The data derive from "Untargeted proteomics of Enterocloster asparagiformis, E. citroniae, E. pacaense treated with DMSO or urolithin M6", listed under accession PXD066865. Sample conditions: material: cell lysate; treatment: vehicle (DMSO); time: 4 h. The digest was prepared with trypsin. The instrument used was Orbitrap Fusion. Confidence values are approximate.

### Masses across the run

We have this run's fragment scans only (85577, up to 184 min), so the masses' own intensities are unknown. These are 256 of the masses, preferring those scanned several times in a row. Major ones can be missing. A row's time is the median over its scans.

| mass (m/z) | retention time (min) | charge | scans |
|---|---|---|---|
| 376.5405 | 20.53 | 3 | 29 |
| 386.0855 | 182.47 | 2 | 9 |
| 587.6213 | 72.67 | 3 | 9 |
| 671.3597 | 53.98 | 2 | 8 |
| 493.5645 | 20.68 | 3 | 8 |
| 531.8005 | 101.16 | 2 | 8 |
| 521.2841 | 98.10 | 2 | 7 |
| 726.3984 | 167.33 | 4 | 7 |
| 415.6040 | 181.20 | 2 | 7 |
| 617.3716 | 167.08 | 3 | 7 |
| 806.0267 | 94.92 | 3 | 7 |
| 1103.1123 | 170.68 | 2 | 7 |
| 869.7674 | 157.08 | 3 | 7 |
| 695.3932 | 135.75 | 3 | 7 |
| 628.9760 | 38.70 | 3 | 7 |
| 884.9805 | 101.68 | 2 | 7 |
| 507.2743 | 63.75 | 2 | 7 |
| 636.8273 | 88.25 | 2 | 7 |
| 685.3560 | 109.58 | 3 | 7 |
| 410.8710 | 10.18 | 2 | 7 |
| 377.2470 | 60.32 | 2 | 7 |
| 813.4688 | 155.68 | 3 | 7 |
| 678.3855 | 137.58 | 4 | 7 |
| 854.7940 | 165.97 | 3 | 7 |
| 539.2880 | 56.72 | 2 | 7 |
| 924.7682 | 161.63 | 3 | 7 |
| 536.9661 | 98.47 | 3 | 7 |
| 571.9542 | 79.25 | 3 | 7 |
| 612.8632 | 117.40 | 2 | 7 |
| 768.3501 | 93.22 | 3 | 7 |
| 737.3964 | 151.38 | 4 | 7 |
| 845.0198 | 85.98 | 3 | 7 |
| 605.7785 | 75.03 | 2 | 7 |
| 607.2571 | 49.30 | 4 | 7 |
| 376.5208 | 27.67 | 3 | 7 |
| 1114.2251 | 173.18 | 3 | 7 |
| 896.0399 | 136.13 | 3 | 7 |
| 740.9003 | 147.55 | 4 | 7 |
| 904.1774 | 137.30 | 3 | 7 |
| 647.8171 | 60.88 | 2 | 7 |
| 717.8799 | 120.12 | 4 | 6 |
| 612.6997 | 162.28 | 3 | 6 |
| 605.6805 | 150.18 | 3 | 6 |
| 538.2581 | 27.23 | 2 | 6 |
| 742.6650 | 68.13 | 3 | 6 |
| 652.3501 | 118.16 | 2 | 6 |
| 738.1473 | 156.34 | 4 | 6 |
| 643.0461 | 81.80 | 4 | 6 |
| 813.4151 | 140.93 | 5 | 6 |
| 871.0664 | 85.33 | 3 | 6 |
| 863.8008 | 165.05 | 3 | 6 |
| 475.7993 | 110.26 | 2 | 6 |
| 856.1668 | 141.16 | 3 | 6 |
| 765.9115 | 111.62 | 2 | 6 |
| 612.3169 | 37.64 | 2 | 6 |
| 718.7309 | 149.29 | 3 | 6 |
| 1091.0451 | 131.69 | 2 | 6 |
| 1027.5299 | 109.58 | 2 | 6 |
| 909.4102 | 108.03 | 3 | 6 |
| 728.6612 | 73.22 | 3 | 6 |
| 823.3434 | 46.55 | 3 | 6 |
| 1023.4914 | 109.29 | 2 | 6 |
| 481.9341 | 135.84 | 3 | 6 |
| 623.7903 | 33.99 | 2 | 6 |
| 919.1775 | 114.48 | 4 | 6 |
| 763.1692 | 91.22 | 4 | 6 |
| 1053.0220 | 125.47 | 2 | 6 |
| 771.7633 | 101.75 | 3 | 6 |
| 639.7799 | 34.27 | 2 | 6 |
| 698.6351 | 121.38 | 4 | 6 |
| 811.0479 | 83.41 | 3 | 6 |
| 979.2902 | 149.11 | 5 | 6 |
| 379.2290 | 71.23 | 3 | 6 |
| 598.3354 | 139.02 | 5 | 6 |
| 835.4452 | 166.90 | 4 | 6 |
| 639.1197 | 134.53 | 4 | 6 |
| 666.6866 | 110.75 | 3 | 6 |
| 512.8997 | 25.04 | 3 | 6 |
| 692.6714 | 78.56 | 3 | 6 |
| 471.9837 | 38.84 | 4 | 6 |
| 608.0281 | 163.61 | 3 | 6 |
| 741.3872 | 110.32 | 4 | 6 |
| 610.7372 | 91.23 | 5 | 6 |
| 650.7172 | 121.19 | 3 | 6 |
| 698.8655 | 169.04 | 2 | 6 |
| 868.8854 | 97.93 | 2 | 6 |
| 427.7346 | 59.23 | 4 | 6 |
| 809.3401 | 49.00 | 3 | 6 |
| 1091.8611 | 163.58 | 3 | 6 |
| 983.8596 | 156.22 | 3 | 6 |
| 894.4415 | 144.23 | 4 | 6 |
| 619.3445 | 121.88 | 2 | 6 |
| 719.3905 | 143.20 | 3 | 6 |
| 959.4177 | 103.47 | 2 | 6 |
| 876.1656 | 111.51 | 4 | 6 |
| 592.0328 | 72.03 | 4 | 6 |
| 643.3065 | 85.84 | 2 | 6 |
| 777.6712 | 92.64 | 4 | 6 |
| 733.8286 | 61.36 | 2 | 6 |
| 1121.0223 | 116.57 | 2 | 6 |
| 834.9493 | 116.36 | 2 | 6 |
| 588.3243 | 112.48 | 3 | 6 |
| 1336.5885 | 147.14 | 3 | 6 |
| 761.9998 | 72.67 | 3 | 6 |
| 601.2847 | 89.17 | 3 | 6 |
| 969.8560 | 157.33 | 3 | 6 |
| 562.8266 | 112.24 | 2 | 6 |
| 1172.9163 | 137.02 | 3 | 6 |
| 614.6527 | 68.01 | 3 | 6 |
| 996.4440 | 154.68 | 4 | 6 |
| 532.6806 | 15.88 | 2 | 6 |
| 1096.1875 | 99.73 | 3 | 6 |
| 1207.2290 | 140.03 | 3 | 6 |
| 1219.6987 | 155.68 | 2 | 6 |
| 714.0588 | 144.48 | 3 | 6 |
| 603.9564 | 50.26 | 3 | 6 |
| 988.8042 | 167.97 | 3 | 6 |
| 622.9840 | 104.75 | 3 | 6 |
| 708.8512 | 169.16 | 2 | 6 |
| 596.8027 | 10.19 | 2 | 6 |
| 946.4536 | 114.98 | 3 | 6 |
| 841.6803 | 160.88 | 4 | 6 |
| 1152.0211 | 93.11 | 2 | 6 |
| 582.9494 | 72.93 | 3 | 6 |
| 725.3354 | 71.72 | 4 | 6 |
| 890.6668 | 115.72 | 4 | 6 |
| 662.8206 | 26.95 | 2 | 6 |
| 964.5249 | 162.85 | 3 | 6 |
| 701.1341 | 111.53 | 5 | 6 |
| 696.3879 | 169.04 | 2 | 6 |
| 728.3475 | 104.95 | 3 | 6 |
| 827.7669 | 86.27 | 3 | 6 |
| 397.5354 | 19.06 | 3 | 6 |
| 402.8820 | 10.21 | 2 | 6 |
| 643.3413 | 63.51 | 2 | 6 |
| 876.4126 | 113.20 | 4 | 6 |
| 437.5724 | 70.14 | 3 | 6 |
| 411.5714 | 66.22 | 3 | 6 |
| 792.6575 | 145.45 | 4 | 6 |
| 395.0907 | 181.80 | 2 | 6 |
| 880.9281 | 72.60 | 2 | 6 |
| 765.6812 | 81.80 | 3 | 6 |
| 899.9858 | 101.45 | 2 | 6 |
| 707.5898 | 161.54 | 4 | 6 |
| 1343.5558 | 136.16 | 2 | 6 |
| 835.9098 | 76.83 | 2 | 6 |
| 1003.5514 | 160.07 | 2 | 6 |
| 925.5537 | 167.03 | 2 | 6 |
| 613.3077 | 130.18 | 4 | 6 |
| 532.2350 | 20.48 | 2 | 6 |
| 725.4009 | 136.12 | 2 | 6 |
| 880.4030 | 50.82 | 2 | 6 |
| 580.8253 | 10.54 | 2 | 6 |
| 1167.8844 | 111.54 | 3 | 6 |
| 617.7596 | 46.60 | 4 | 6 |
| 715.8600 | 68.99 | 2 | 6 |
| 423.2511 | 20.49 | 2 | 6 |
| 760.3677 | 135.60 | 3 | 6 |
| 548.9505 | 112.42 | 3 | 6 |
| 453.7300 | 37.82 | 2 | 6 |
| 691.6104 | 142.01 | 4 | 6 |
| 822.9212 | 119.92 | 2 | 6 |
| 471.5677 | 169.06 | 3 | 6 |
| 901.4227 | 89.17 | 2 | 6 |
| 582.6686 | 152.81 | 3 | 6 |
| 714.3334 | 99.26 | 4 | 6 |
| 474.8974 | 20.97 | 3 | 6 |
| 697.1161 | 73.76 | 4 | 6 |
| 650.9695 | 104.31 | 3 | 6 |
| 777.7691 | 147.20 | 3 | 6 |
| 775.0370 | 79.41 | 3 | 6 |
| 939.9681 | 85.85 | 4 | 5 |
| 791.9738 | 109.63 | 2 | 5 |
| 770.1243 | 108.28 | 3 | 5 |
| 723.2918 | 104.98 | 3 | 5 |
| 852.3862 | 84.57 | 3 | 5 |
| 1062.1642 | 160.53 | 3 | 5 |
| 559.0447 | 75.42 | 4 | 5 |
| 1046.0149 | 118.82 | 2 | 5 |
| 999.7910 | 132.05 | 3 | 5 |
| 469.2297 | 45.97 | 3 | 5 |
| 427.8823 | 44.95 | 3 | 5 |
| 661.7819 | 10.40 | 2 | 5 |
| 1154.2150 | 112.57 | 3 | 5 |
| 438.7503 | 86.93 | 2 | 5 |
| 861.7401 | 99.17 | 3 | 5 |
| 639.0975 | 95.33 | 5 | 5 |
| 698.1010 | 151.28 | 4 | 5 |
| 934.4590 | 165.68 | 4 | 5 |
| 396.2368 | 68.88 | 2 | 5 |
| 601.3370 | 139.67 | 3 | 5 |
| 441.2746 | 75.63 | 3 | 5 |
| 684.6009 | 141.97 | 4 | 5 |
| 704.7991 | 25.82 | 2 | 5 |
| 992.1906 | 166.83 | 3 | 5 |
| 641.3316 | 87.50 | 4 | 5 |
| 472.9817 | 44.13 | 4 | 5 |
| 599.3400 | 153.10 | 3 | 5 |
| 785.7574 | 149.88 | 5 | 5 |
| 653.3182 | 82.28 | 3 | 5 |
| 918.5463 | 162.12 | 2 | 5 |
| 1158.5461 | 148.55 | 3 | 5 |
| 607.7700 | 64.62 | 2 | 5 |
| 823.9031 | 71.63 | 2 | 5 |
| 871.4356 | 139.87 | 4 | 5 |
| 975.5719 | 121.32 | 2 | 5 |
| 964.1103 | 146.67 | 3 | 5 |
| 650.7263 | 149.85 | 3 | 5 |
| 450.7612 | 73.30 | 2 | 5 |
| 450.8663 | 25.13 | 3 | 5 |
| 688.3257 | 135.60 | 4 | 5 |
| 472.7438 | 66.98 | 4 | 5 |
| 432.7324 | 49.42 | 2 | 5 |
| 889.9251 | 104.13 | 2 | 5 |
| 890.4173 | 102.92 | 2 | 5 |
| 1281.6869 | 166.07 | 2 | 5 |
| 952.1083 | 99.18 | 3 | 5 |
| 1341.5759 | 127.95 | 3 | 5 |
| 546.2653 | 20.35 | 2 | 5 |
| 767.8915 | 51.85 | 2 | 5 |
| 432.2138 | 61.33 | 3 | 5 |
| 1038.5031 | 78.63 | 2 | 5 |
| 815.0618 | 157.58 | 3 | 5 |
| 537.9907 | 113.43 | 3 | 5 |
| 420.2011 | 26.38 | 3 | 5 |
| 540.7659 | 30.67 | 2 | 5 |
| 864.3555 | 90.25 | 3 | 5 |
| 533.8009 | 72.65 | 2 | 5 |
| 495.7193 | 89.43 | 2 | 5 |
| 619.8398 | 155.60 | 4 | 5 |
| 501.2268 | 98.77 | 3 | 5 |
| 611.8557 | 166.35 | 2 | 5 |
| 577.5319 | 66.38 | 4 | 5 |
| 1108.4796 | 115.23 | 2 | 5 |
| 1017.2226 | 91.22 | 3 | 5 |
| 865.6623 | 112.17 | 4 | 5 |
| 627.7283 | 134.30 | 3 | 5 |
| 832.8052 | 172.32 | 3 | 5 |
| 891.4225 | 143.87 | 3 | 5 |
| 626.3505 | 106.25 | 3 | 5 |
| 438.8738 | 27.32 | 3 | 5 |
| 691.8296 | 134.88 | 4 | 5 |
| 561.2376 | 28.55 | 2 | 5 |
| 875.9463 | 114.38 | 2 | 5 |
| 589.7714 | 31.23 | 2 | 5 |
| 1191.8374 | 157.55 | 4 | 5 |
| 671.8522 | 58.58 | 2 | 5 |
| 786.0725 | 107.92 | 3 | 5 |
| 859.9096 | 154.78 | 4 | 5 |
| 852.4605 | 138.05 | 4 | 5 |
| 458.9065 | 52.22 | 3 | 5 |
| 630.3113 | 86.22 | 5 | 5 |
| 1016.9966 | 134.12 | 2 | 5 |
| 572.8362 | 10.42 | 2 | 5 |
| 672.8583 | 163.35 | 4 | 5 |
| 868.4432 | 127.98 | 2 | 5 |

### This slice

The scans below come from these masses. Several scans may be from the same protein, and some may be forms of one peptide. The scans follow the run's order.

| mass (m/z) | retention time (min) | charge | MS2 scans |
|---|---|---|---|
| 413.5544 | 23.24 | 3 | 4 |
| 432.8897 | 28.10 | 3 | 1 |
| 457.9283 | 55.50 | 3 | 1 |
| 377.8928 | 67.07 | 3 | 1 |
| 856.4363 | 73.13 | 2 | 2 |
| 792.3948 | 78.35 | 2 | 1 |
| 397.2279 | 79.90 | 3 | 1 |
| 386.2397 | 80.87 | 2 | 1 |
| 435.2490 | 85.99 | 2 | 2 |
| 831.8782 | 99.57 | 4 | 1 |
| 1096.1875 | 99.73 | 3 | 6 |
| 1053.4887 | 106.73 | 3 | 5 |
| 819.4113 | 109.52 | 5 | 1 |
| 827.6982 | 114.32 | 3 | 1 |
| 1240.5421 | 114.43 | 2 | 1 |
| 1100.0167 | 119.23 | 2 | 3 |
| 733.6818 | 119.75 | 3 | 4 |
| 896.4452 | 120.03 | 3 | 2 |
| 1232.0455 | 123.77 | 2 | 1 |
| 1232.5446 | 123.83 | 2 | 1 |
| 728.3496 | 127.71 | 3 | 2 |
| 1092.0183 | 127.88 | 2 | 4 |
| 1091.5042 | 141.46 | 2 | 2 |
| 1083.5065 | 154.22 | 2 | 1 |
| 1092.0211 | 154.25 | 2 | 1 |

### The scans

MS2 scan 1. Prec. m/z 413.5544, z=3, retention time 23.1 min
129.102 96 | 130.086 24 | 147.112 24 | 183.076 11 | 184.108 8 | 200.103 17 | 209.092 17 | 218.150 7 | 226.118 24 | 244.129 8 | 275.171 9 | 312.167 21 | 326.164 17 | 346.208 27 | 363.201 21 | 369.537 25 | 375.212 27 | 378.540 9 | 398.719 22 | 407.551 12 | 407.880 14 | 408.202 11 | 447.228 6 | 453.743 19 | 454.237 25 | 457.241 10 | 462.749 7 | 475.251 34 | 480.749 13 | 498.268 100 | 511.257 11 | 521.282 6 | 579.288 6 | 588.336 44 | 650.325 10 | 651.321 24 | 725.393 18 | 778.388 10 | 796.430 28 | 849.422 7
Matched peaks: 147.112 (y1); 218.150 (y2); 275.171 (y3); 346.208 (y4); 475.251 (y5); 588.336 (y6); 725.393 (y7); 363.201 (y7^2); 796.430 (y8); 398.719 (y8^2); 462.749 (y9^2); 498.268 (y10^2); 375.212 (y11^3); 244.129 (b2); 651.321 (b6); 326.164 (b6^2); 447.228 (b8^2); 511.257 (b10^2); 129.102 (y1-18); 130.086 (y1-17); 457.241 (y5-18); 453.743 (y9-18^2); 454.237 (y9-17^2); 226.118 (b2-18); 407.551 (prec-18^3); 407.880 (prec-17^3); 200.103 (int. AQ); 408.202 (int. AQAH)
Likeliest peptide: DKAQAHIEAGAK [0.99]
Protein: a variant or close relative of Glyceraldehyde-3-phosphate dehydrogenase (gap, A0ABV1D812, Enterocloster hominis)

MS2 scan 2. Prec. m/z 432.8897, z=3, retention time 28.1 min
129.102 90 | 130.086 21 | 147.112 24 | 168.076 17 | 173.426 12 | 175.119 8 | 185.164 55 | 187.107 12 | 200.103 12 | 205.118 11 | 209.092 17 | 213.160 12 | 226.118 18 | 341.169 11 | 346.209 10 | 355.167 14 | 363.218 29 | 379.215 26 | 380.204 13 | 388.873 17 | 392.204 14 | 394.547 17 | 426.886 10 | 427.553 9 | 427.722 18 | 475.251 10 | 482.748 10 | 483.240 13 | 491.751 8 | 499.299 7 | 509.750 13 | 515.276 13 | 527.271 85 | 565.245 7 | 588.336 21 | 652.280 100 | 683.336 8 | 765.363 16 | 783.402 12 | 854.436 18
Matched peaks: -
Likeliest peptide: unidentified

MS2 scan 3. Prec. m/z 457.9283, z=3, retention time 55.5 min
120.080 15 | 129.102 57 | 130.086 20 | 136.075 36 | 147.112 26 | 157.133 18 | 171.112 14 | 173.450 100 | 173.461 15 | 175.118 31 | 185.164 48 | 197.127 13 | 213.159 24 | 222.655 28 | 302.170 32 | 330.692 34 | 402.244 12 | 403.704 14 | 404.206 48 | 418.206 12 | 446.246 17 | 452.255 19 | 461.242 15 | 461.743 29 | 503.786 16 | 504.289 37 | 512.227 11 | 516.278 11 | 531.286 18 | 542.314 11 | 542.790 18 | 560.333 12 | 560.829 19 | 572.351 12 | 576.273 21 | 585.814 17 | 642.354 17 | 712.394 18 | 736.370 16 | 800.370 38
Matched peaks: 175.118 (y1); 222.655 (y3^2); 330.692 (y5^2); 516.278 (y8^2); 712.394 (b6); 542.790 (b9^2); 585.814 (y9-17^2); 642.354 (y10-17^2); 157.133 (a2); 452.255 (prec-17^3)
Likeliest peptide: ALRELETDRLR [0.99]
Protein: Histidinol-phosphate aminotransferase (hisC, A0ABV1DFH5, Enterocloster hominis)

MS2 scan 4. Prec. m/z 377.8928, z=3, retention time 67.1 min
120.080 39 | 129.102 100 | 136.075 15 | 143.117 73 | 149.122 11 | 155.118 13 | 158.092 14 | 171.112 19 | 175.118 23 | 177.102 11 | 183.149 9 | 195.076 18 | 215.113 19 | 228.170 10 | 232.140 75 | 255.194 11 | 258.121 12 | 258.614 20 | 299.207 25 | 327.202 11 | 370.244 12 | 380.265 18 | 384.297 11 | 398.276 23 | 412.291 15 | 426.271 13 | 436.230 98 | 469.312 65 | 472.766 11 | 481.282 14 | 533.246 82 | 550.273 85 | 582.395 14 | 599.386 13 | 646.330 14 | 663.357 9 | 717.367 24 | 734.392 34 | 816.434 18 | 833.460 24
Matched peaks: 175.118 (y1); 232.140 (y2); 436.230 (y4); 550.273 (y5); 663.357 (y6); 734.392 (y7); 833.460 (y8); 481.282 (y9^2); 171.112 (b2); 299.207 (b3); 398.276 (b4); 469.312 (b5); 582.395 (b6); 158.092 (y1-17); 215.113 (y2-17); 533.246 (y5-17); 646.330 (y6-17); 717.367 (y7-17); 816.434 (y8-17); 472.766 (y9-17^2); 380.265 (b4-18); 143.117 (a2); 228.170 (int. VK); 412.291 (int. KVAI); 120.080 (imm(F))
Likeliest peptide: AVKVAINGFGR [0.99]
Protein: Glyceraldehyde-3-phosphate dehydrogenase (gap, A0ABV1D812, Enterocloster hominis)

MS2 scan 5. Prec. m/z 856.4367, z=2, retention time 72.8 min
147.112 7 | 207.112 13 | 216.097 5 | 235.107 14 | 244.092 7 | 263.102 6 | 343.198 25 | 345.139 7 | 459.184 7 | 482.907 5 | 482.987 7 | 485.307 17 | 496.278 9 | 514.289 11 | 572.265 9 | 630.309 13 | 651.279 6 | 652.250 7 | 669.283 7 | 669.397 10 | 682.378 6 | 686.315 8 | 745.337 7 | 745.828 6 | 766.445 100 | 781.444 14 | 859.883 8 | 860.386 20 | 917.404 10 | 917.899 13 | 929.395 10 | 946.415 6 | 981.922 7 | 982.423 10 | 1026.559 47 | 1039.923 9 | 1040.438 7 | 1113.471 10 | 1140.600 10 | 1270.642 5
Matched peaks: 147.112 (y1); 485.307 (y5); 669.397 (y7); 766.445 (y8); 1026.559 (y10); 1140.600 (y11); 572.265 (b5); 686.315 (b6); 946.415 (b8); 669.283 (b6-17); 929.395 (b8-17); 216.097 (int. NT); 244.092 (int. NE); 345.139 (int. TNE); 459.184 (int. NTNE)
Likeliest peptide: LNTNENPYPPSPGAIK [0.90]
Protein: Histidinol-phosphate aminotransferase (hisC, A0ABV1DFH5, Enterocloster hominis)

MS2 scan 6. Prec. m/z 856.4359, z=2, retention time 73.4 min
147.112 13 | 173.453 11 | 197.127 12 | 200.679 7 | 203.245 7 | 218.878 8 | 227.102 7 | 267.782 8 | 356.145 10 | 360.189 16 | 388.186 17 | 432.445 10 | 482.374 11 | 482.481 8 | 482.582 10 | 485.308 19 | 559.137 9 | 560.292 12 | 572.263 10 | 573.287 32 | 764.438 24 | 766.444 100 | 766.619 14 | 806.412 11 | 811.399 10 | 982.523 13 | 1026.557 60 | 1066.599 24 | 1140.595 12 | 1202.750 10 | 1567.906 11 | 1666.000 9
The same precursor as scan 5. Shared peaks include that scan's b5, y1, y5, y8, y10 and y11.
Matched peaks: 147.112 (y1); 485.308 (y5); 766.444 (y8); 1026.557 (y10); 1140.595 (y11); 572.263 (b5)
Likeliest peptide: LNTNENPYPPSPGAIK [0.90]
Protein: Histidinol-phosphate aminotransferase (hisC, A0ABV1DFH5, Enterocloster hominis)

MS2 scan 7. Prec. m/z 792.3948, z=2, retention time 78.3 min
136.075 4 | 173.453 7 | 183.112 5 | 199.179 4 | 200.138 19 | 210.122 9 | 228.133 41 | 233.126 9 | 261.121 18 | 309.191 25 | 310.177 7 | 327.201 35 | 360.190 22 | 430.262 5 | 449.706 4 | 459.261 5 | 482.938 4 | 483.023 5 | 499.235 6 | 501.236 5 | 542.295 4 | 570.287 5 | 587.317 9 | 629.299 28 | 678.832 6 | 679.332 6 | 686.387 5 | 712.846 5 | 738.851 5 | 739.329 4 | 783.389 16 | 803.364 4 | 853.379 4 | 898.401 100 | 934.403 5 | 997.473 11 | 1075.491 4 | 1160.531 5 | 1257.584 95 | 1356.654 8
Matched peaks: 501.236 (y5); 629.299 (y6); 898.401 (y9); 449.706 (y9^2); 997.473 (y10); 499.235 (y10^2); 1160.531 (y11); 1257.584 (y12); 1356.654 (y13); 678.832 (y13^2); 228.133 (b2); 327.201 (b3); 587.317 (b5); 686.387 (b6); 210.122 (b2-18); 309.191 (b3-18); 310.177 (b3-17); 570.287 (b5-17); 200.138 (a2); 783.389 (prec-18^2); 233.126 (int. PY-28); 261.121 (int. PY); 360.190 (int. VPY); 459.261 (int. VVPY); 136.075 (imm(Y)); 679.332 (y13^2+i)
Likeliest peptide: QVVPYVPGDQPGGDR [0.99]
Protein: Histidinol-phosphate aminotransferase (hisC, A0ABV1DFH5, Enterocloster hominis)

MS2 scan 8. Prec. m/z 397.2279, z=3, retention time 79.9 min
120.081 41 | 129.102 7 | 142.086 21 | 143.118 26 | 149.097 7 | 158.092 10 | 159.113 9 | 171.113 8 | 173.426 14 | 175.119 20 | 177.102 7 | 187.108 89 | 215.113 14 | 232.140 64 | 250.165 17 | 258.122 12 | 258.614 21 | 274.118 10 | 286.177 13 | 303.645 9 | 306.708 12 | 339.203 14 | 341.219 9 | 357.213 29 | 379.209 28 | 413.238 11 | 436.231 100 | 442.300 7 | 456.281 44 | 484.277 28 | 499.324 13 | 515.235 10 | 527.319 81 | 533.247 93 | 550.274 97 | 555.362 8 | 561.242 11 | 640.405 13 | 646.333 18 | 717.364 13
Relative to scan 4, the neutral mass is about 58.01 Da heavier. Recurring here: that scan's b2, y1, y2, y4 and y5. Moved by the same mass: scan 4's b3 to 357.213, b4 to 456.281, b5 to 527.319, b6 to 640.405.
Matched peaks: 175.119 (y1); 232.140 (y2); 379.209 (y3); 436.231 (y4); 550.274 (y5); 171.113 (b2); 357.213 (b3); 456.281 (b4); 527.319 (b5); 640.405 (b6); 158.092 (y1-17); 215.113 (y2-17); 533.247 (y5-17); 646.333 (y6-17); 717.364 (y7-17); 339.203 (b3-18); 143.118 (a2); 499.324 (a5); 286.177 (int. VK(cm)); 120.081 (imm(F))
Likeliest peptide: AVK(cm)VAINGFGR [0.75]
Protein: Glyceraldehyde-3-phosphate dehydrogenase (gap, A0ABV1D812, Enterocloster hominis), if the peptide is right

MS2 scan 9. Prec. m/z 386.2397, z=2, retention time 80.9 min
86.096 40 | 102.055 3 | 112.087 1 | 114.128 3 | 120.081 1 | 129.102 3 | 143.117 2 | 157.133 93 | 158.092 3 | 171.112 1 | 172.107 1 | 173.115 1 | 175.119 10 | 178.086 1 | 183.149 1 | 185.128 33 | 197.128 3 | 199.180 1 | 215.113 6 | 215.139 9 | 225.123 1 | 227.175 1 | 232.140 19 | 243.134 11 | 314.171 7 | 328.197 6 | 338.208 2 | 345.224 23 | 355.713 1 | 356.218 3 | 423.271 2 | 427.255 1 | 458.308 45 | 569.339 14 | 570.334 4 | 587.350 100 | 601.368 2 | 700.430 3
Matched peaks: 175.119 (y1); 232.140 (y2); 345.224 (y3); 458.308 (y4); 587.350 (y5); 700.430 (y6); 185.128 (b2); 314.171 (b3); 427.255 (b4); 158.092 (y1-17); 215.113 (y2-17); 328.197 (y3-17); 569.339 (y5-18); 157.133 (a2); 143.117 (int. IG-28); 171.112 (int. IG); 199.180 (int. LI-28); 215.139 (int. LE-28); 225.123 (int. LE-18); 227.175 (int. LI); 243.134 (int. LE); 338.208 (int. LEL-18); 356.218 (int. LEL); 86.096 (imm(L/I)); 102.055 (imm(E)); 112.087 (imm(R-17))
Likeliest peptide: ALELIGR [0.50]; ALELLGR [0.50]
The sequence fits with Ile and with Leu.
Protein: Histidinol-phosphate aminotransferase (hisC, A0ABV1DFH5, Enterocloster hominis)

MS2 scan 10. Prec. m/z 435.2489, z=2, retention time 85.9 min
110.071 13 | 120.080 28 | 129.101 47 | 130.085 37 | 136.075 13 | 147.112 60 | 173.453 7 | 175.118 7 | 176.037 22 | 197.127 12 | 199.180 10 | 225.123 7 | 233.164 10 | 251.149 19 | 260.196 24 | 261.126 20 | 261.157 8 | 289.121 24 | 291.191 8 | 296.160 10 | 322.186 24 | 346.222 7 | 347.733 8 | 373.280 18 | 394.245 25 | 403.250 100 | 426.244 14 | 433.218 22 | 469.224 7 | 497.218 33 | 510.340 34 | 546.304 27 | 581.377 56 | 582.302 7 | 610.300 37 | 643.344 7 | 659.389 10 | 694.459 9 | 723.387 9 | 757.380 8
Matched peaks: 147.112 (y1); 260.196 (y2); 373.280 (y3); 510.340 (y4); 581.377 (y5); 291.191 (y5^2); 694.459 (y6); 347.733 (y6^2); 176.037 (b1); 289.121 (b2); 497.218 (b4); 610.300 (b5); 723.387 (b6); 129.101 (y1-18); 130.085 (y1-17); 225.123 (b2-64); 296.160 (b3-64); 433.218 (b4-64); 546.304 (b5-64); 659.389 (b6-64); 261.126 (a2); 469.224 (a4); 582.302 (a5); 403.250 (prec-64^2); 426.244 (prec-18^2); 251.149 (int. HL); 322.186 (int. LAH); 110.071 (imm(H))
Likeliest peptide: (fo)-M(ox)LAHLLK [0.90]
Protein: Glyceraldehyde-3-phosphate dehydrogenase (gap, A0ABV1D812, Enterocloster hominis)

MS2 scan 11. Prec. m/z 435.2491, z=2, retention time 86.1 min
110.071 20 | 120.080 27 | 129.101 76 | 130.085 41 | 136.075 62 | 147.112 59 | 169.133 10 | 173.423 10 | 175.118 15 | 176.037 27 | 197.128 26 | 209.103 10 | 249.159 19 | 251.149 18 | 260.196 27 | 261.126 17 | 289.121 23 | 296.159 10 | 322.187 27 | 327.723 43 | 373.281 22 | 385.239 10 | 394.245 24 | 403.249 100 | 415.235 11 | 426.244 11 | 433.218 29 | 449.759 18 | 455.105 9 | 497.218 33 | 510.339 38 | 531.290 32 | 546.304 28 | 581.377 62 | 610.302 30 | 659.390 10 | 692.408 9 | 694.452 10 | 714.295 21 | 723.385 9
The same precursor as scan 10 and at about the same time. Recurring here: scan 10's b4, b5, b6, y1, y2, y3, y4 and y5.
Matched peaks: 147.112 (y1); 260.196 (y2); 373.281 (y3); 510.339 (y4); 581.377 (y5); 176.037 (b1); 289.121 (b2); 497.218 (b4); 610.302 (b5); 723.385 (b6); 129.101 (y1-18); 130.085 (y1-17); 296.159 (b3-64); 433.218 (b4-64); 546.304 (b5-64); 659.390 (b6-64); 261.126 (a2); 403.249 (prec-64^2); 426.244 (prec-18^2); 322.187 (int. LAH); 110.071 (imm(H))
Likeliest peptide: (fo)-M(ox)LAHLLK [0.90]
Protein: Glyceraldehyde-3-phosphate dehydrogenase (gap, A0ABV1D812, Enterocloster hominis)

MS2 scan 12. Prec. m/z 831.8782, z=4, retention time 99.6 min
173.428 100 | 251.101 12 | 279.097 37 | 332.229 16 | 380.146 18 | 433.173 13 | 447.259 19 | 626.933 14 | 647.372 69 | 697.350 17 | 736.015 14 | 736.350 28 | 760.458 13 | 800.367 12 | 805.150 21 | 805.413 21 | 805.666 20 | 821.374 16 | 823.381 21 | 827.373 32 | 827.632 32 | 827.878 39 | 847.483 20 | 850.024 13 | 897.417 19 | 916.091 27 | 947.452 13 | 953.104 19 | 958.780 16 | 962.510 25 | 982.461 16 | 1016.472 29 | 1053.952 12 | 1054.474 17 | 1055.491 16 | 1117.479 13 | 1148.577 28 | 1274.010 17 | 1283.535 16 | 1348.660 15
Matched peaks: 332.229 (y3); 447.259 (y4); 647.372 (y6); 760.458 (y7); 847.483 (y8); 962.510 (y9); 1148.577 (y11); 947.452 (y18^2); 916.091 (y27^3); 958.780 (y28^3); 982.461 (y29^3); 1054.474 (y31^3); 279.097 (b2); 380.146 (b3); 1117.479 (b22^2); 433.173 (b4-18); 1274.010 (b25-18^2); 251.101 (a2); 827.373 (prec-18^4); 827.632 (prec-17^4); 827.878 (prec-17^4+i)
Likeliest peptide: YDTAQGGYAGVYGQGLHTVEAGEDSITVDGKK with a calcium ion in place of two protons (+37.947 Da); the site is not settled [0.40]
Protein: Glyceraldehyde-3-phosphate dehydrogenase (gap, A0ABV1D812, Enterocloster hominis), if the peptide is right

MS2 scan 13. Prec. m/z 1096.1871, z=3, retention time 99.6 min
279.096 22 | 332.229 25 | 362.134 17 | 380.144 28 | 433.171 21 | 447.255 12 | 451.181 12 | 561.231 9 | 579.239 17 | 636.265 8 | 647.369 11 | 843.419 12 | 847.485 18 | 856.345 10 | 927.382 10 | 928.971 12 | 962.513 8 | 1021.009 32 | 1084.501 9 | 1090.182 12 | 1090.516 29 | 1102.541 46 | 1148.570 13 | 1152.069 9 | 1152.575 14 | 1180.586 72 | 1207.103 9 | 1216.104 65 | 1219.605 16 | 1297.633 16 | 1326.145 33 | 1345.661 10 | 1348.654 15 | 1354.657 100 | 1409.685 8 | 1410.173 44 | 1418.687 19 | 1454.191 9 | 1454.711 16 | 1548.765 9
Matched peaks: 332.229 (y3); 447.255 (y4); 647.369 (y6); 847.485 (y8); 962.513 (y9); 1148.570 (y11); 1219.605 (y12); 1348.654 (y13); 1548.765 (y15); 843.419 (y16^2); 1021.009 (y20^2); 1102.541 (y21^2); 1152.069 (y22^2); 1180.586 (y23^2); 1216.104 (y24^2); 1297.633 (y25^2); 1326.145 (y26^2); 1354.657 (y27^2); 1418.687 (y28^2); 279.096 (b2); 380.144 (b3); 451.181 (b4); 579.239 (b5); 636.265 (b6); 856.345 (b8); 927.382 (b9); 1207.103 (y24-18^2); 1345.661 (y27-18^2); 1409.685 (y28-18^2); 1410.173 (y28-17^2); 362.134 (b3-18); 433.171 (b4-18); 561.231 (b5-18); 1090.182 (prec-18^3); 1090.516 (prec-17^3); 1152.575 (y22^2+i)
Likeliest peptide: YDTAQGGYAGVYGQGLHTVEAGEDSITVDGKK [0.99]
Protein: Glyceraldehyde-3-phosphate dehydrogenase (gap, A0ABV1D812, Enterocloster hominis)

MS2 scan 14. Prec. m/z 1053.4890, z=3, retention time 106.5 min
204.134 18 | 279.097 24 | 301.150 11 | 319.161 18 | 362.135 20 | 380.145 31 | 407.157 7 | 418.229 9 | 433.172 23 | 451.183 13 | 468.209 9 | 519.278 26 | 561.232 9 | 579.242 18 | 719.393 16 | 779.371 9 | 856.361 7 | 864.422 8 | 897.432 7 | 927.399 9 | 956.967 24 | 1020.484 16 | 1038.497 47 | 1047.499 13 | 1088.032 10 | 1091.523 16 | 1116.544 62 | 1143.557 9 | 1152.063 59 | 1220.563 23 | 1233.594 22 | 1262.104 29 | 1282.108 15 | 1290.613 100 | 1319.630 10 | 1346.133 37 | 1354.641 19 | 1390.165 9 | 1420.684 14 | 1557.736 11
Compared with scan 13, the neutral mass is about 128.09 Da lighter. The peaks in common include scan 13's b2, b3, b4 and b5. Shifted by that mass: scan 13's y3 to 204.134 (y2 here), y4 to 319.161 (y3 here), y6 to 519.278 (y5 here), y8 to 719.393 (y7 here), y11 to 1020.484 (y10 here).
Matched peaks: 204.134 (y2); 319.161 (y3); 418.229 (y4); 519.278 (y5); 719.393 (y7); 1020.484 (y10); 1091.523 (y11); 1220.563 (y12); 1319.630 (y13); 1420.684 (y14); 1557.736 (y15); 779.371 (y15^2); 864.422 (y17^2); 956.967 (y19^2); 1038.497 (y20^2); 1088.032 (y21^2); 1116.544 (y22^2); 1152.063 (y23^2); 1233.594 (y24^2); 1262.104 (y25^2); 1290.613 (y26^2); 1354.641 (y27^2); 1390.165 (y28^2); 279.097 (b2); 380.145 (b3); 451.183 (b4); 579.242 (b5); 301.150 (y3-18); 1143.557 (y23-17^2); 1282.108 (y26-17^2); 1346.133 (y27-17^2); 362.135 (b3-18); 433.172 (b4-18); 561.232 (b5-18)
Likeliest peptide: YDTAQGGYAGVYGQGLHTVEAGEDSITVDGK [0.99]
Protein: Glyceraldehyde-3-phosphate dehydrogenase (gap, A0ABV1D812, Enterocloster hominis)

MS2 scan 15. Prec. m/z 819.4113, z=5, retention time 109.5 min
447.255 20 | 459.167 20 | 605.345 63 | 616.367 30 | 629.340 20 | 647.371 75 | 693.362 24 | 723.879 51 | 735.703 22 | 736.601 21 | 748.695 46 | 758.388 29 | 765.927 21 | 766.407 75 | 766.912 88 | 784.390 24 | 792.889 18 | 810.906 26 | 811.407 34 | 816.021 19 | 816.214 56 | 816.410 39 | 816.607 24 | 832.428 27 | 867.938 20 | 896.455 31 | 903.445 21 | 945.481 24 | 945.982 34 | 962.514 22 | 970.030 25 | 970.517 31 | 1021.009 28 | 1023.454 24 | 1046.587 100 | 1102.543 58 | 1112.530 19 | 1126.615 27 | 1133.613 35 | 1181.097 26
Compared with scan 13, the neutral mass is about 806.48 Da heavier. Recurring here: scan 13's y4, y6, y9, y20^2 and y21^2.
Matched peaks: 447.255 (y4); 647.371 (y6); 962.514 (y9); 1021.009 (y20^2); 1102.543 (y21^2); 903.445 (y27^3); 629.340 (b11^2); 693.362 (b12^2); 945.481 (b18^2); 945.982 (b18^2+i)
Likeliest peptide: MLAHLLKYDTAQGGYAGVYGQGLHTVEAGEDSITVDGKK [0.60]
Protein: Glyceraldehyde-3-phosphate dehydrogenase (gap, A0ABV1D812, Enterocloster hominis), if the peptide is right

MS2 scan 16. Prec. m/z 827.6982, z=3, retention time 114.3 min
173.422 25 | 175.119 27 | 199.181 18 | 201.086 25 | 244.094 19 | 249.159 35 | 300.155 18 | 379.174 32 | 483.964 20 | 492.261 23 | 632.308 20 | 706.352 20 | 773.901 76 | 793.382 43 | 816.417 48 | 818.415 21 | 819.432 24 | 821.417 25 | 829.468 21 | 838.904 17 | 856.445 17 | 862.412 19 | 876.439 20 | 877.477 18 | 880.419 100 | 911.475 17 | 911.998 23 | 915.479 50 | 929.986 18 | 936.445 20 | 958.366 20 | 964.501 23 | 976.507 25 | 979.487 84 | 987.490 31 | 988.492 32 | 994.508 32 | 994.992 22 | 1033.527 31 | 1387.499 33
Matched peaks: 175.119 (y1); 379.174 (y3); 492.261 (y4); 706.352 (y6); 793.382 (y7); 880.419 (y8); 979.487 (y9); 958.366 (b9); 1387.499 (b13); 816.417 (y8-64); 862.412 (y8-18); 300.155 (int. DAI)
Likeliest peptide: AAAC[+58.0055]ESFGYNEDAIVSSDVIGM[+15.9949]R via the M+2 peak [0.90]
Protein: a variant or close relative of Glyceraldehyde-3-phosphate dehydrogenase (gap, A0ABV1D812, Enterocloster hominis)

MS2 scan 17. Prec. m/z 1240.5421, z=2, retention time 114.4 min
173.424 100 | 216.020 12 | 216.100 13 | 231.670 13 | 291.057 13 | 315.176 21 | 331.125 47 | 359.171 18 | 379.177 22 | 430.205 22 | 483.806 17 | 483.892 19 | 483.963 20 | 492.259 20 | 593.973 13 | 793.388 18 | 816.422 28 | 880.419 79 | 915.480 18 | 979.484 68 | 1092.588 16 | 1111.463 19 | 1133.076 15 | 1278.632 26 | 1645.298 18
Matched peaks: 379.177 (y3); 492.259 (y4); 793.388 (y7); 880.419 (y8); 979.484 (y9); 1278.632 (y12); 315.176 (y3-64); 816.422 (y8-64)
Likeliest peptide: AAAC[+58.0055]ESFGYNEDAIVSSDVIGM[+15.9949]R via the M+1 peak [0.90]
Protein: a variant or close relative of Glyceraldehyde-3-phosphate dehydrogenase (gap, A0ABV1D812, Enterocloster hominis)

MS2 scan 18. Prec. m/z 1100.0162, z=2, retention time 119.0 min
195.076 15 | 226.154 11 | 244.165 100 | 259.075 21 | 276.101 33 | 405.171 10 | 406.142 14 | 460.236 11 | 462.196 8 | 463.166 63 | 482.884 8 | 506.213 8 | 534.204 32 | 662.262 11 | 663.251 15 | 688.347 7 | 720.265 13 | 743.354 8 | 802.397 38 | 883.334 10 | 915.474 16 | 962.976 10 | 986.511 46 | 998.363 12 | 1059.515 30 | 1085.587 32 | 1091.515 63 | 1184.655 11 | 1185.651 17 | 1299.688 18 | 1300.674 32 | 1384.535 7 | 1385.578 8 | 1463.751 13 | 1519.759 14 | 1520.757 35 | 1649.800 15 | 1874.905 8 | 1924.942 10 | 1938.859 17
Matched peaks: 244.165 (y2); 460.236 (y4); 688.347 (y6); 802.397 (y7); 915.474 (y8); 986.511 (y9); 1085.587 (y10); 1184.655 (y11); 1299.688 (y12); 1519.759 (y14); 276.101 (b2); 226.154 (y2-18); 259.075 (b2-17); 406.142 (b3-17); 463.166 (b4-17); 534.204 (b5-17); 662.262 (b6-18); 663.251 (b6-17); 720.265 (b7-17); 883.334 (b8-17); 998.363 (b9-17); 1938.859 (b18-17); 1091.515 (prec-17^2)
Likeliest peptide: QM(ox)FGAEGYDVVAINDLTDPK [0.99]
Protein: Glyceraldehyde-3-phosphate dehydrogenase (gap, A0ABV1D812, Enterocloster hominis)

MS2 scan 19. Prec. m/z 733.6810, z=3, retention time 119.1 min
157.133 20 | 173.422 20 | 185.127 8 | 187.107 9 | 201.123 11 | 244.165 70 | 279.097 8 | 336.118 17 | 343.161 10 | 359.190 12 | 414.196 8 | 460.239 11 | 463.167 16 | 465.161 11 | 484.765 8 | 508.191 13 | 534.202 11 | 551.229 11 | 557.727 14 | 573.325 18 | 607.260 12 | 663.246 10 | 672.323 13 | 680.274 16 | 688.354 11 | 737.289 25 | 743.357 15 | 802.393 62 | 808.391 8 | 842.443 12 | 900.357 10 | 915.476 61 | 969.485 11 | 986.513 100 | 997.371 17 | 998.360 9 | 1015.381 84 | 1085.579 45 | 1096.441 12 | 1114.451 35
The same neutral mass as scan 18, in a different charge state and at about the same time. Recurring here: scan 18's y2, y4, y6, y7, y8, y9 and y10.
Matched peaks: 244.165 (y2); 359.190 (y3); 460.239 (y4); 573.325 (y5); 688.354 (y6); 802.393 (y7); 915.476 (y8); 986.513 (y9); 1085.579 (y10); 551.229 (b5); 680.274 (b6); 737.289 (b7); 900.357 (b8); 1015.381 (b9); 1114.451 (b10); 969.485 (y9-17); 463.167 (b4-17); 534.202 (b5-17); 663.246 (b6-17); 997.371 (b9-18); 998.360 (b9-17); 1096.441 (b10-18); 157.133 (int. AI-28); 185.127 (int. AI); 279.097 (int. YD); 336.118 (int. GYD); 343.161 (int. IND); 414.196 (int. AIND); 465.161 (int. EGYD)
Likeliest peptide: QM(ox)FGAEGYDVVAINDLTDPK [0.99]
Protein: Glyceraldehyde-3-phosphate dehydrogenase (gap, A0ABV1D812, Enterocloster hominis)

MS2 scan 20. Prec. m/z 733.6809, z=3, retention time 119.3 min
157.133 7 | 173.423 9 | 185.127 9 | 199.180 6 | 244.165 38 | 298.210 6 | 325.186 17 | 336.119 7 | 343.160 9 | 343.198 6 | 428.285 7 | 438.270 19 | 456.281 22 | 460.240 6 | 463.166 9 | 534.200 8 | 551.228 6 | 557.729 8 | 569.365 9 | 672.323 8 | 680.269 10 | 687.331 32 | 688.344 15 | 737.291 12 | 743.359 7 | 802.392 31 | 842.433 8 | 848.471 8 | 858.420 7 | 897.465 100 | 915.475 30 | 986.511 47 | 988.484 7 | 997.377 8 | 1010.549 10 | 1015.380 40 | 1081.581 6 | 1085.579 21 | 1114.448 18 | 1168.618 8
The same precursor as scan 19 and at about the same time. The peaks in common include scan 19's b10, y2, y4, y6, y7, y8, y9 and y10.
Matched peaks: 244.165 (y2); 460.240 (y4); 688.344 (y6); 802.392 (y7); 915.475 (y8); 986.511 (y9); 1085.579 (y10); 551.228 (b5); 680.269 (b6); 737.291 (b7); 1015.380 (b9); 1114.448 (b10); 897.465 (y8-18); 463.166 (b4-17); 534.200 (b5-17); 997.377 (b9-18); 157.133 (int. AI-28); 185.127 (int. AI); 336.119 (int. GYD); 343.160 (int. IND)
Likeliest peptide: QM(ox)FGAEGYDVVAINDLTDPK [0.99]
Protein: Glyceraldehyde-3-phosphate dehydrogenase (gap, A0ABV1D812, Enterocloster hominis)

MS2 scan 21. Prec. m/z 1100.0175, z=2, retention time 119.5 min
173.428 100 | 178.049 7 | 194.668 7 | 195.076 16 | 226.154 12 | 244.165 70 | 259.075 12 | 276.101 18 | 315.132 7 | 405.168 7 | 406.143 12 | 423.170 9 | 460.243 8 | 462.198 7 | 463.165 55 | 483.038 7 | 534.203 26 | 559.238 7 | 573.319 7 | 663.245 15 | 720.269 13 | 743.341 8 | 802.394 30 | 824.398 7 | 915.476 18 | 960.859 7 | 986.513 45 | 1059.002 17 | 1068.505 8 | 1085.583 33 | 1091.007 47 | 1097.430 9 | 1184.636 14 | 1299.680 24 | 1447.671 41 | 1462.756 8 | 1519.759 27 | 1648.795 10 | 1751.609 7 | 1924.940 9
Same neutral mass as scan 20, in a different charge state and at about the same time. The peaks in common include scan 20's y2, y4, y7, y8, y9 and y10.
Matched peaks: 244.165 (y2); 460.243 (y4); 573.319 (y5); 802.394 (y7); 915.476 (y8); 986.513 (y9); 1085.583 (y10); 1184.636 (y11); 1299.680 (y12); 1462.756 (y13); 1519.759 (y14); 1648.795 (y15); 276.101 (b2); 423.170 (b3); 226.154 (y2-18); 259.075 (b2-17); 406.143 (b3-17); 463.165 (b4-17); 534.203 (b5-17); 663.245 (b6-17); 720.269 (b7-17); 1097.430 (b10-17); 1091.007 (prec-18^2); 315.132 (int. GAEG)
Likeliest peptide: QM(ox)FGAEGYDVVAINDLTDPK [0.99]
Protein: Glyceraldehyde-3-phosphate dehydrogenase (gap, A0ABV1D812, Enterocloster hominis)

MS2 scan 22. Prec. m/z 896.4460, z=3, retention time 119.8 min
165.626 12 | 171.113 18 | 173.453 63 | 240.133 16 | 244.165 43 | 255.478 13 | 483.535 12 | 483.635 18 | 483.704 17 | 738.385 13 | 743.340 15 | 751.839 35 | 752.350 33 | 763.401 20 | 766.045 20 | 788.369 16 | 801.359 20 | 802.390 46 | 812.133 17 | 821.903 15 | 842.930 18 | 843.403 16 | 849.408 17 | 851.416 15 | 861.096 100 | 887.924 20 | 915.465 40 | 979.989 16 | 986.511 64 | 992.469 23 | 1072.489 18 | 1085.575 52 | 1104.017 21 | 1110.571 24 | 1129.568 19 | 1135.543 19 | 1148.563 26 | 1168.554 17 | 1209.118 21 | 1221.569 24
Matched peaks: 244.165 (y2); 802.390 (y7); 915.465 (y8); 986.511 (y9); 1085.575 (y10); 763.401 (b6); 751.839 (b13^2); 801.359 (b14^2); 851.416 (y16-18^2); 743.340 (b13-17^2)
Likeliest peptide: LAFRQM(ox)FGAEGYDVVAINDLTDPK via the M+1 peak [0.90]
Protein: Glyceraldehyde-3-phosphate dehydrogenase (gap, A0ABV1D812, Enterocloster hominis)

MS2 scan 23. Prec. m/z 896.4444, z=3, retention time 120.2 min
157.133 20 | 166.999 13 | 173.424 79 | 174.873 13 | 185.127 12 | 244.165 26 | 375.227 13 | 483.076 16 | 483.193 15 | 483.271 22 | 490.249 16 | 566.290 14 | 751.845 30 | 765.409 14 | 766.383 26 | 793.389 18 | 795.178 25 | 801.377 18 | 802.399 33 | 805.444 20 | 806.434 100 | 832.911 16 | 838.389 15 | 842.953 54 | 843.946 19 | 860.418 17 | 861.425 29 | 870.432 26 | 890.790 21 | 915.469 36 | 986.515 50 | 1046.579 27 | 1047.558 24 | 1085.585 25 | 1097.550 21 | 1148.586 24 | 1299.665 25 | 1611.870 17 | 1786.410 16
Matched peaks: 244.165 (y2); 802.399 (y7); 915.469 (y8); 986.515 (y9); 1085.585 (y10); 1299.665 (y12); 860.418 (y16^2); 185.127 (b2); 751.845 (b13^2); 801.377 (b14^2); 157.133 (a2)
Likeliest peptide: LAFRQM(ox)FGAEGYDVVAINDLTDPK via the M+1 peak [0.90]
Protein: Glyceraldehyde-3-phosphate dehydrogenase (gap, A0ABV1D812, Enterocloster hominis)

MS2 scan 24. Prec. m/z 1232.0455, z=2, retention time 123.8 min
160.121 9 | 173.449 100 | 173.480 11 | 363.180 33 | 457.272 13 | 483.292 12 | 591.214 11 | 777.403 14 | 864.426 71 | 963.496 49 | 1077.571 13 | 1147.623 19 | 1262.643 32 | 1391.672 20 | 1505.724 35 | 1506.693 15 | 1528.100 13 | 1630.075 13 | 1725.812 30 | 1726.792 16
Matched peaks: 363.180 (y3); 777.403 (y7); 864.426 (y8); 963.496 (y9); 1147.623 (y11); 1262.643 (y12); 1391.672 (y13); 1505.724 (y14); 1725.812 (y16); 591.214 (b6)
Likeliest peptide: AAAC[+58.0055]ESFGYNEDAIVSSDVIGMR [0.90]
Protein: a variant or close relative of Glyceraldehyde-3-phosphate dehydrogenase (gap, A0ABV1D812, Enterocloster hominis)

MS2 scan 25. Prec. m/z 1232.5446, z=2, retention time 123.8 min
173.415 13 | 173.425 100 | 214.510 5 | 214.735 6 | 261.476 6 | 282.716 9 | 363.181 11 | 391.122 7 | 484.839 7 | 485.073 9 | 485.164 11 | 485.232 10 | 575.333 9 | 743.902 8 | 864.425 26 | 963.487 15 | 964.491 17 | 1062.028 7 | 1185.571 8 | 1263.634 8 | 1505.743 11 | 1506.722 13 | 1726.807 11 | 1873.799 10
Matched peaks: 363.181 (y3); 575.333 (y5); 864.425 (y8); 963.487 (y9); 964.491 (y9+i)
Likeliest peptide: AAAC[+58.0055]ESFGYNEDAIVSSDVIGMR via the M+1 peak [0.60]
Protein: a variant or close relative of Glyceraldehyde-3-phosphate dehydrogenase (gap, A0ABV1D812, Enterocloster hominis), if the peptide is right

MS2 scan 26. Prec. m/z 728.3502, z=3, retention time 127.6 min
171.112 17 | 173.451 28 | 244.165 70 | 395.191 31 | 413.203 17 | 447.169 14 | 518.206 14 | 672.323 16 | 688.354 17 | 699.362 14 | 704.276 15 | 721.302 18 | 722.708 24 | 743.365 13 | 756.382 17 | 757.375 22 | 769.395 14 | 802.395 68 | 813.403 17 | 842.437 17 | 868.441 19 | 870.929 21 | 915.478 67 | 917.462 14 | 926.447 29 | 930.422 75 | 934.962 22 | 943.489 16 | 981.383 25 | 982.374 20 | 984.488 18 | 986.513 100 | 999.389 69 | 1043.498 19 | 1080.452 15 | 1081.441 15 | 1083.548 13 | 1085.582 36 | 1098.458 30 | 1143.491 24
Relative to scan 18, the neutral mass is about 15.99 Da lighter. The peaks in common include scan 18's y2, y6, y7, y8, y9 and y10.
Matched peaks: 244.165 (y2); 688.354 (y6); 802.395 (y7); 915.478 (y8); 986.513 (y9); 1085.582 (y10); 721.302 (b7); 999.389 (b9); 1098.458 (b10); 447.169 (b4-17); 518.206 (b5-17); 704.276 (b7-17); 981.383 (b9-18); 982.374 (b9-17); 1080.452 (b10-18); 1081.441 (b10-17); 171.112 (int. VA)
Likeliest peptide: QMFGAEGYDVVAINDLTDPK [0.90]
Protein: Glyceraldehyde-3-phosphate dehydrogenase (gap, A0ABV1D812, Enterocloster hominis)

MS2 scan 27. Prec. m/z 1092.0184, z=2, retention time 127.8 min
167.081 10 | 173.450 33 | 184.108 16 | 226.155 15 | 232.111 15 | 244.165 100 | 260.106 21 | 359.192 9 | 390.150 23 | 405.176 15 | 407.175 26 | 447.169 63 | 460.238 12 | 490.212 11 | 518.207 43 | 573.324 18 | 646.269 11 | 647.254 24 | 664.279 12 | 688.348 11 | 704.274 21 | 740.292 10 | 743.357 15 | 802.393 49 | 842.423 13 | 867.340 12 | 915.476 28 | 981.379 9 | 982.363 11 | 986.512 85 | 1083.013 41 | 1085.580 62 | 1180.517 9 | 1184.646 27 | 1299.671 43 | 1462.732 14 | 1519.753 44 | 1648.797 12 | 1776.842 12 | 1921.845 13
Same neutral mass as scan 26, in a different charge state and at about the same time. Recurring here: that scan's y2, y6, y7, y8, y9 and y10.
Matched peaks: 244.165 (y2); 359.192 (y3); 460.238 (y4); 573.324 (y5); 688.348 (y6); 802.393 (y7); 915.476 (y8); 986.512 (y9); 1085.580 (y10); 1184.646 (y11); 1299.671 (y12); 1462.732 (y13); 1519.753 (y14); 1648.797 (y15); 1776.842 (y17); 260.106 (b2); 407.175 (b3); 664.279 (b6); 226.155 (y2-18); 390.150 (b3-17); 447.169 (b4-17); 518.207 (b5-17); 646.269 (b6-18); 647.254 (b6-17); 704.274 (b7-17); 867.340 (b8-17); 981.379 (b9-18); 982.363 (b9-17); 1921.845 (b18-18); 232.111 (a2); 1083.013 (prec-18^2); 405.176 (int. FGAE)
Likeliest peptide: QMFGAEGYDVVAINDLTDPK [0.99]
Protein: Glyceraldehyde-3-phosphate dehydrogenase (gap, A0ABV1D812, Enterocloster hominis)

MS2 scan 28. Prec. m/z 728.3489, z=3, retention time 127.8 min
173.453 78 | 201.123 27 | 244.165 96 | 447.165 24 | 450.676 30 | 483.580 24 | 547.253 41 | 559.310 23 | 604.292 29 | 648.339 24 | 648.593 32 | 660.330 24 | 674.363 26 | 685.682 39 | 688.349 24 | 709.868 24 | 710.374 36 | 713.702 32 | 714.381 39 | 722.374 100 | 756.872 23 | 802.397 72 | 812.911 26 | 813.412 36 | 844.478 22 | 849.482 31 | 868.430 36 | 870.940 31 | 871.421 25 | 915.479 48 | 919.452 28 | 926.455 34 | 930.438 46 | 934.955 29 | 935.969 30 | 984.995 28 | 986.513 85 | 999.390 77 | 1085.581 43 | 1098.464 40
Same neutral mass as scan 27, at another charge and at about the same time. Shared peaks include scan 27's y2, y6, y7, y8, y9 and y10.
Matched peaks: 244.165 (y2); 688.349 (y6); 802.397 (y7); 915.479 (y8); 986.513 (y9); 1085.581 (y10); 999.390 (b9); 1098.464 (b10); 447.165 (b4-17)
Likeliest peptide: QMFGAEGYDVVAINDLTDPK [0.90]
Protein: Glyceraldehyde-3-phosphate dehydrogenase (gap, A0ABV1D812, Enterocloster hominis)

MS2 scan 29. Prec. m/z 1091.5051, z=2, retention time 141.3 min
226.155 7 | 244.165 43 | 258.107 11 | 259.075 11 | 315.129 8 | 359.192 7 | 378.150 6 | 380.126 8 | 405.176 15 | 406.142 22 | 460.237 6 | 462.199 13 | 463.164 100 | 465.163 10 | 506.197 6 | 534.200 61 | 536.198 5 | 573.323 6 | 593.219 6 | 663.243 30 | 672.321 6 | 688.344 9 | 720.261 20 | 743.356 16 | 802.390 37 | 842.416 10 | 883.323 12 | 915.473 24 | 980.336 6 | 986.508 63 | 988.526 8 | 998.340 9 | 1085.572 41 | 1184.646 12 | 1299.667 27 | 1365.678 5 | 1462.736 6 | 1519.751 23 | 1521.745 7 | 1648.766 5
Compared with scan 18, this peptide measures about 17.02 Da lighter. Recurring here: that scan's y6, y7, y8, y9, y10, y11, y12 and y14. Shifted by that mass: that scan's b2 to 259.075.
Matched peaks: 244.165 (y2); 359.192 (y3); 460.237 (y4); 573.323 (y5); 688.344 (y6); 802.390 (y7); 915.473 (y8); 986.508 (y9); 1085.572 (y10); 1184.646 (y11); 1299.667 (y12); 1462.736 (y13); 1519.751 (y14); 259.075 (b2); 406.142 (b3); 463.164 (b4); 534.200 (b5); 663.243 (b6); 720.261 (b7); 883.323 (b8); 998.340 (b9); 226.155 (y2-18); 980.336 (b9-18); 378.150 (a3); 258.107 (int. GAE); 315.129 (int. GAEG); 405.176 (int. FGAE); 465.163 (int. EGYD)
Likeliest peptide: (pyro)-QM(ox)FGAEGYDVVAINDLTDPK [0.99]
Protein: Glyceraldehyde-3-phosphate dehydrogenase (gap, A0ABV1D812, Enterocloster hominis)

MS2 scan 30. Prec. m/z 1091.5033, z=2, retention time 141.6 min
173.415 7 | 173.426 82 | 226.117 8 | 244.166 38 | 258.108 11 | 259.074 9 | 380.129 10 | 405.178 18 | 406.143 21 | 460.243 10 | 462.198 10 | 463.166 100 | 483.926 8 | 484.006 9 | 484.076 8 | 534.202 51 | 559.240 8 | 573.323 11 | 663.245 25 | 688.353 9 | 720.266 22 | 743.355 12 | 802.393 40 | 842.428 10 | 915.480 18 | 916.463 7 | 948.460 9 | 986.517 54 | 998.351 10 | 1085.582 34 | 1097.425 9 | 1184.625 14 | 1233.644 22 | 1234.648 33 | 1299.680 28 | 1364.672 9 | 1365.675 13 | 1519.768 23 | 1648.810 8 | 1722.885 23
The same precursor as scan 29 and at about the same time. Recurring here: that scan's y5, y6, y7, y8, y9, y10, y12 and y14.
Matched peaks: 244.166 (y2); 460.243 (y4); 573.323 (y5); 688.353 (y6); 802.393 (y7); 915.480 (y8); 986.517 (y9); 1085.582 (y10); 1299.680 (y12); 1519.768 (y14); 1648.810 (y15); 259.074 (b2); 406.143 (b3); 463.166 (b4); 534.202 (b5); 663.245 (b6); 720.266 (b7); 998.351 (b9); 1097.425 (b10); 258.108 (int. GAE); 405.178 (int. FGAE)
Likeliest peptide: (pyro)-QM(ox)FGAEGYDVVAINDLTDPK [0.99]
Protein: Glyceraldehyde-3-phosphate dehydrogenase (gap, A0ABV1D812, Enterocloster hominis)

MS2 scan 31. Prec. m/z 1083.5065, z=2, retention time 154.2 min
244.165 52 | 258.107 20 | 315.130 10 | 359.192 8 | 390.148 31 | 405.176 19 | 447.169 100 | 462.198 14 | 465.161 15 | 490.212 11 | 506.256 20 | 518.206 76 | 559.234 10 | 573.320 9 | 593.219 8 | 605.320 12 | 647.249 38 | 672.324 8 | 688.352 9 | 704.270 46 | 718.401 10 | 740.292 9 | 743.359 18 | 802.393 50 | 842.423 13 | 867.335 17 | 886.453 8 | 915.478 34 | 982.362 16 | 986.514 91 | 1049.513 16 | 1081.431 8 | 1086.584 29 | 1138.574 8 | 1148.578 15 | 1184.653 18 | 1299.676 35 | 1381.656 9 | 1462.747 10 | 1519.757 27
Compared with scan 30, the neutral mass is about 15.99 Da lighter. Recurring here: scan 30's y2, y5, y6, y7, y8, y9, y12 and y14. Moved by the same mass: that scan's b3 to 390.148, b4 to 447.169, b5 to 518.206, b6 to 647.249, b7 to 704.270.
Matched peaks: 244.165 (y2); 359.192 (y3); 573.320 (y5); 688.352 (y6); 802.393 (y7); 915.478 (y8); 986.514 (y9); 1184.653 (y11); 1299.676 (y12); 1462.747 (y13); 1519.757 (y14); 390.148 (b3); 447.169 (b4); 518.206 (b5); 647.249 (b6); 704.270 (b7); 867.335 (b8); 982.362 (b9); 1081.431 (b10); 490.212 (a5); 258.107 (int. GAE); 315.130 (int. GAEG); 405.176 (int. FGAE); 465.161 (int. EGYD)
Likeliest peptide: (pyro)-QMFGAEGYDVVAINDLTDPK [0.99]
Protein: Glyceraldehyde-3-phosphate dehydrogenase (gap, A0ABV1D812, Enterocloster hominis)
Probably mixed in: KADDLTELYVIDYTNLNESDFALVNTSGK (3+), giving 506.256 (y5); 605.320 (y6); 886.453 (b8); 1049.513 (b9); 1138.574 (y11); 1148.578 (b10); 1381.656 (y13)

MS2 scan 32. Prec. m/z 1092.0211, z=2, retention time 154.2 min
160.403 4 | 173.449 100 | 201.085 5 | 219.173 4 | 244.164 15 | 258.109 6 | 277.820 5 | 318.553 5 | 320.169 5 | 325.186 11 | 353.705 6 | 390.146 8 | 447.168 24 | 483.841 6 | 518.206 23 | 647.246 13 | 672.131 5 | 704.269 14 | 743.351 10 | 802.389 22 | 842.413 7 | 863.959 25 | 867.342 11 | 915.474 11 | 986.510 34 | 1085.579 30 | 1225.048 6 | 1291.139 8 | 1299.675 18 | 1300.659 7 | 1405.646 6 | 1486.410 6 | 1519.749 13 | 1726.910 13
Same neutral mass as scan 26, at another charge, but 27 min later. The peaks in common include that scan's y2, y7, y8, y9 and y10.
Matched peaks: 244.164 (y2); 802.389 (y7); 915.474 (y8); 986.510 (y9); 1085.579 (y10); 1299.675 (y12); 1519.749 (y14); 390.146 (b3-17); 447.168 (b4-17); 518.206 (b5-17); 647.246 (b6-17); 704.269 (b7-17); 201.085 (int. AE); 258.109 (int. GAE)
Likeliest peptide: QMFGAEGYDVVAINDLTDPK [0.90]
Protein: Glyceraldehyde-3-phosphate dehydrogenase (gap, A0ABV1D812, Enterocloster hominis)

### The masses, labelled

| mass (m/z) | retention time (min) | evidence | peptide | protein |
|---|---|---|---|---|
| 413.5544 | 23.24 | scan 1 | DKAQAHIEAGAK | a variant or close relative of gap |
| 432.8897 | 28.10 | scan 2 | unassigned | - |
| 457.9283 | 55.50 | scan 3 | ALRELETDRLR | hisC |
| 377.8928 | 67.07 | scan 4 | AVKVAINGFGR | gap |
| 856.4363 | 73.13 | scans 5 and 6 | LNTNENPYPPSPGAIK | hisC |
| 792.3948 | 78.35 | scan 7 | QVVPYVPGDQPGGDR | hisC |
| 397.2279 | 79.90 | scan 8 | AVK(cm)VAINGFGR (uncertain) | gap, if the peptide is right |
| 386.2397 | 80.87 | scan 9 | ALELIGR (I or L uncertain) | hisC |
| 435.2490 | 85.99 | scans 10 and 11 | (fo)-M(ox)LAHLLK | gap |
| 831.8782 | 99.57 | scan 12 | YDTAQGGYAGVYGQGLHTVEAGEDSITVDGKK plus a calcium ion in place of two protons (+37.947 Da), site not determined (only a guess) | gap, if the peptide is right |
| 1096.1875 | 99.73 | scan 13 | YDTAQGGYAGVYGQGLHTVEAGEDSITVDGKK | gap |
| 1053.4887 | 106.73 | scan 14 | YDTAQGGYAGVYGQGLHTVEAGEDSITVDGK | gap |
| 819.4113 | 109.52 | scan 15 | MLAHLLKYDTAQGGYAGVYGQGLHTVEAGEDSITVDGKK (uncertain) | gap, if the peptide is right |
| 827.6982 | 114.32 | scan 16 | AAAC[+58.0055]ESFGYNEDAIVSSDVIGM[+15.9949]R via the M+2 peak | a variant or close relative of gap |
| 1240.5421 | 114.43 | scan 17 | AAAC[+58.0055]ESFGYNEDAIVSSDVIGM[+15.9949]R via the M+1 peak | a variant or close relative of gap |
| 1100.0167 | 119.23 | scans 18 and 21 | QM(ox)FGAEGYDVVAINDLTDPK | gap |
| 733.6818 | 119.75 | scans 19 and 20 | QM(ox)FGAEGYDVVAINDLTDPK | gap |
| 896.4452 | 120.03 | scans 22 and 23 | LAFRQM(ox)FGAEGYDVVAINDLTDPK via the M+1 peak | gap |
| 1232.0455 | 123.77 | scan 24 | AAAC[+58.0055]ESFGYNEDAIVSSDVIGMR | a variant or close relative of gap |
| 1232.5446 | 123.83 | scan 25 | AAAC[+58.0055]ESFGYNEDAIVSSDVIGMR via the M+1 peak (uncertain) | a variant or close relative of gap, if the peptide is right |
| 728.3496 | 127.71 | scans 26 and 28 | QMFGAEGYDVVAINDLTDPK | gap |
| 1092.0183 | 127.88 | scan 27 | QMFGAEGYDVVAINDLTDPK | gap |
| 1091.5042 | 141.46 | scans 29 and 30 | (pyro)-QM(ox)FGAEGYDVVAINDLTDPK | gap |
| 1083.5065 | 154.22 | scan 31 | (pyro)-QMFGAEGYDVVAINDLTDPK | gap |
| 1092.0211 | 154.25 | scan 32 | QMFGAEGYDVVAINDLTDPK | gap |

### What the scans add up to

- Scans 1, 4, 10, 11, 13, 14, 16, 17, 18, 19, 20, 21, 22, 23, 24, 26, 27, 28, 29, 30, 31 and 32: 8 peptides of Glyceraldehyde-3-phosphate dehydrogenase (gap, A0ABV1D812, Enterocloster hominis) or of its close relatives. Scans 8, 12, 15 and 25 may belong here too.
- Scans 3, 5, 6, 7 and 9: 4 peptides of Histidinol-phosphate aminotransferase (hisC, A0ABV1DFH5, Enterocloster hominis). These scans cover residues 10-24, 28-54 and 191-197 of its 354 residues.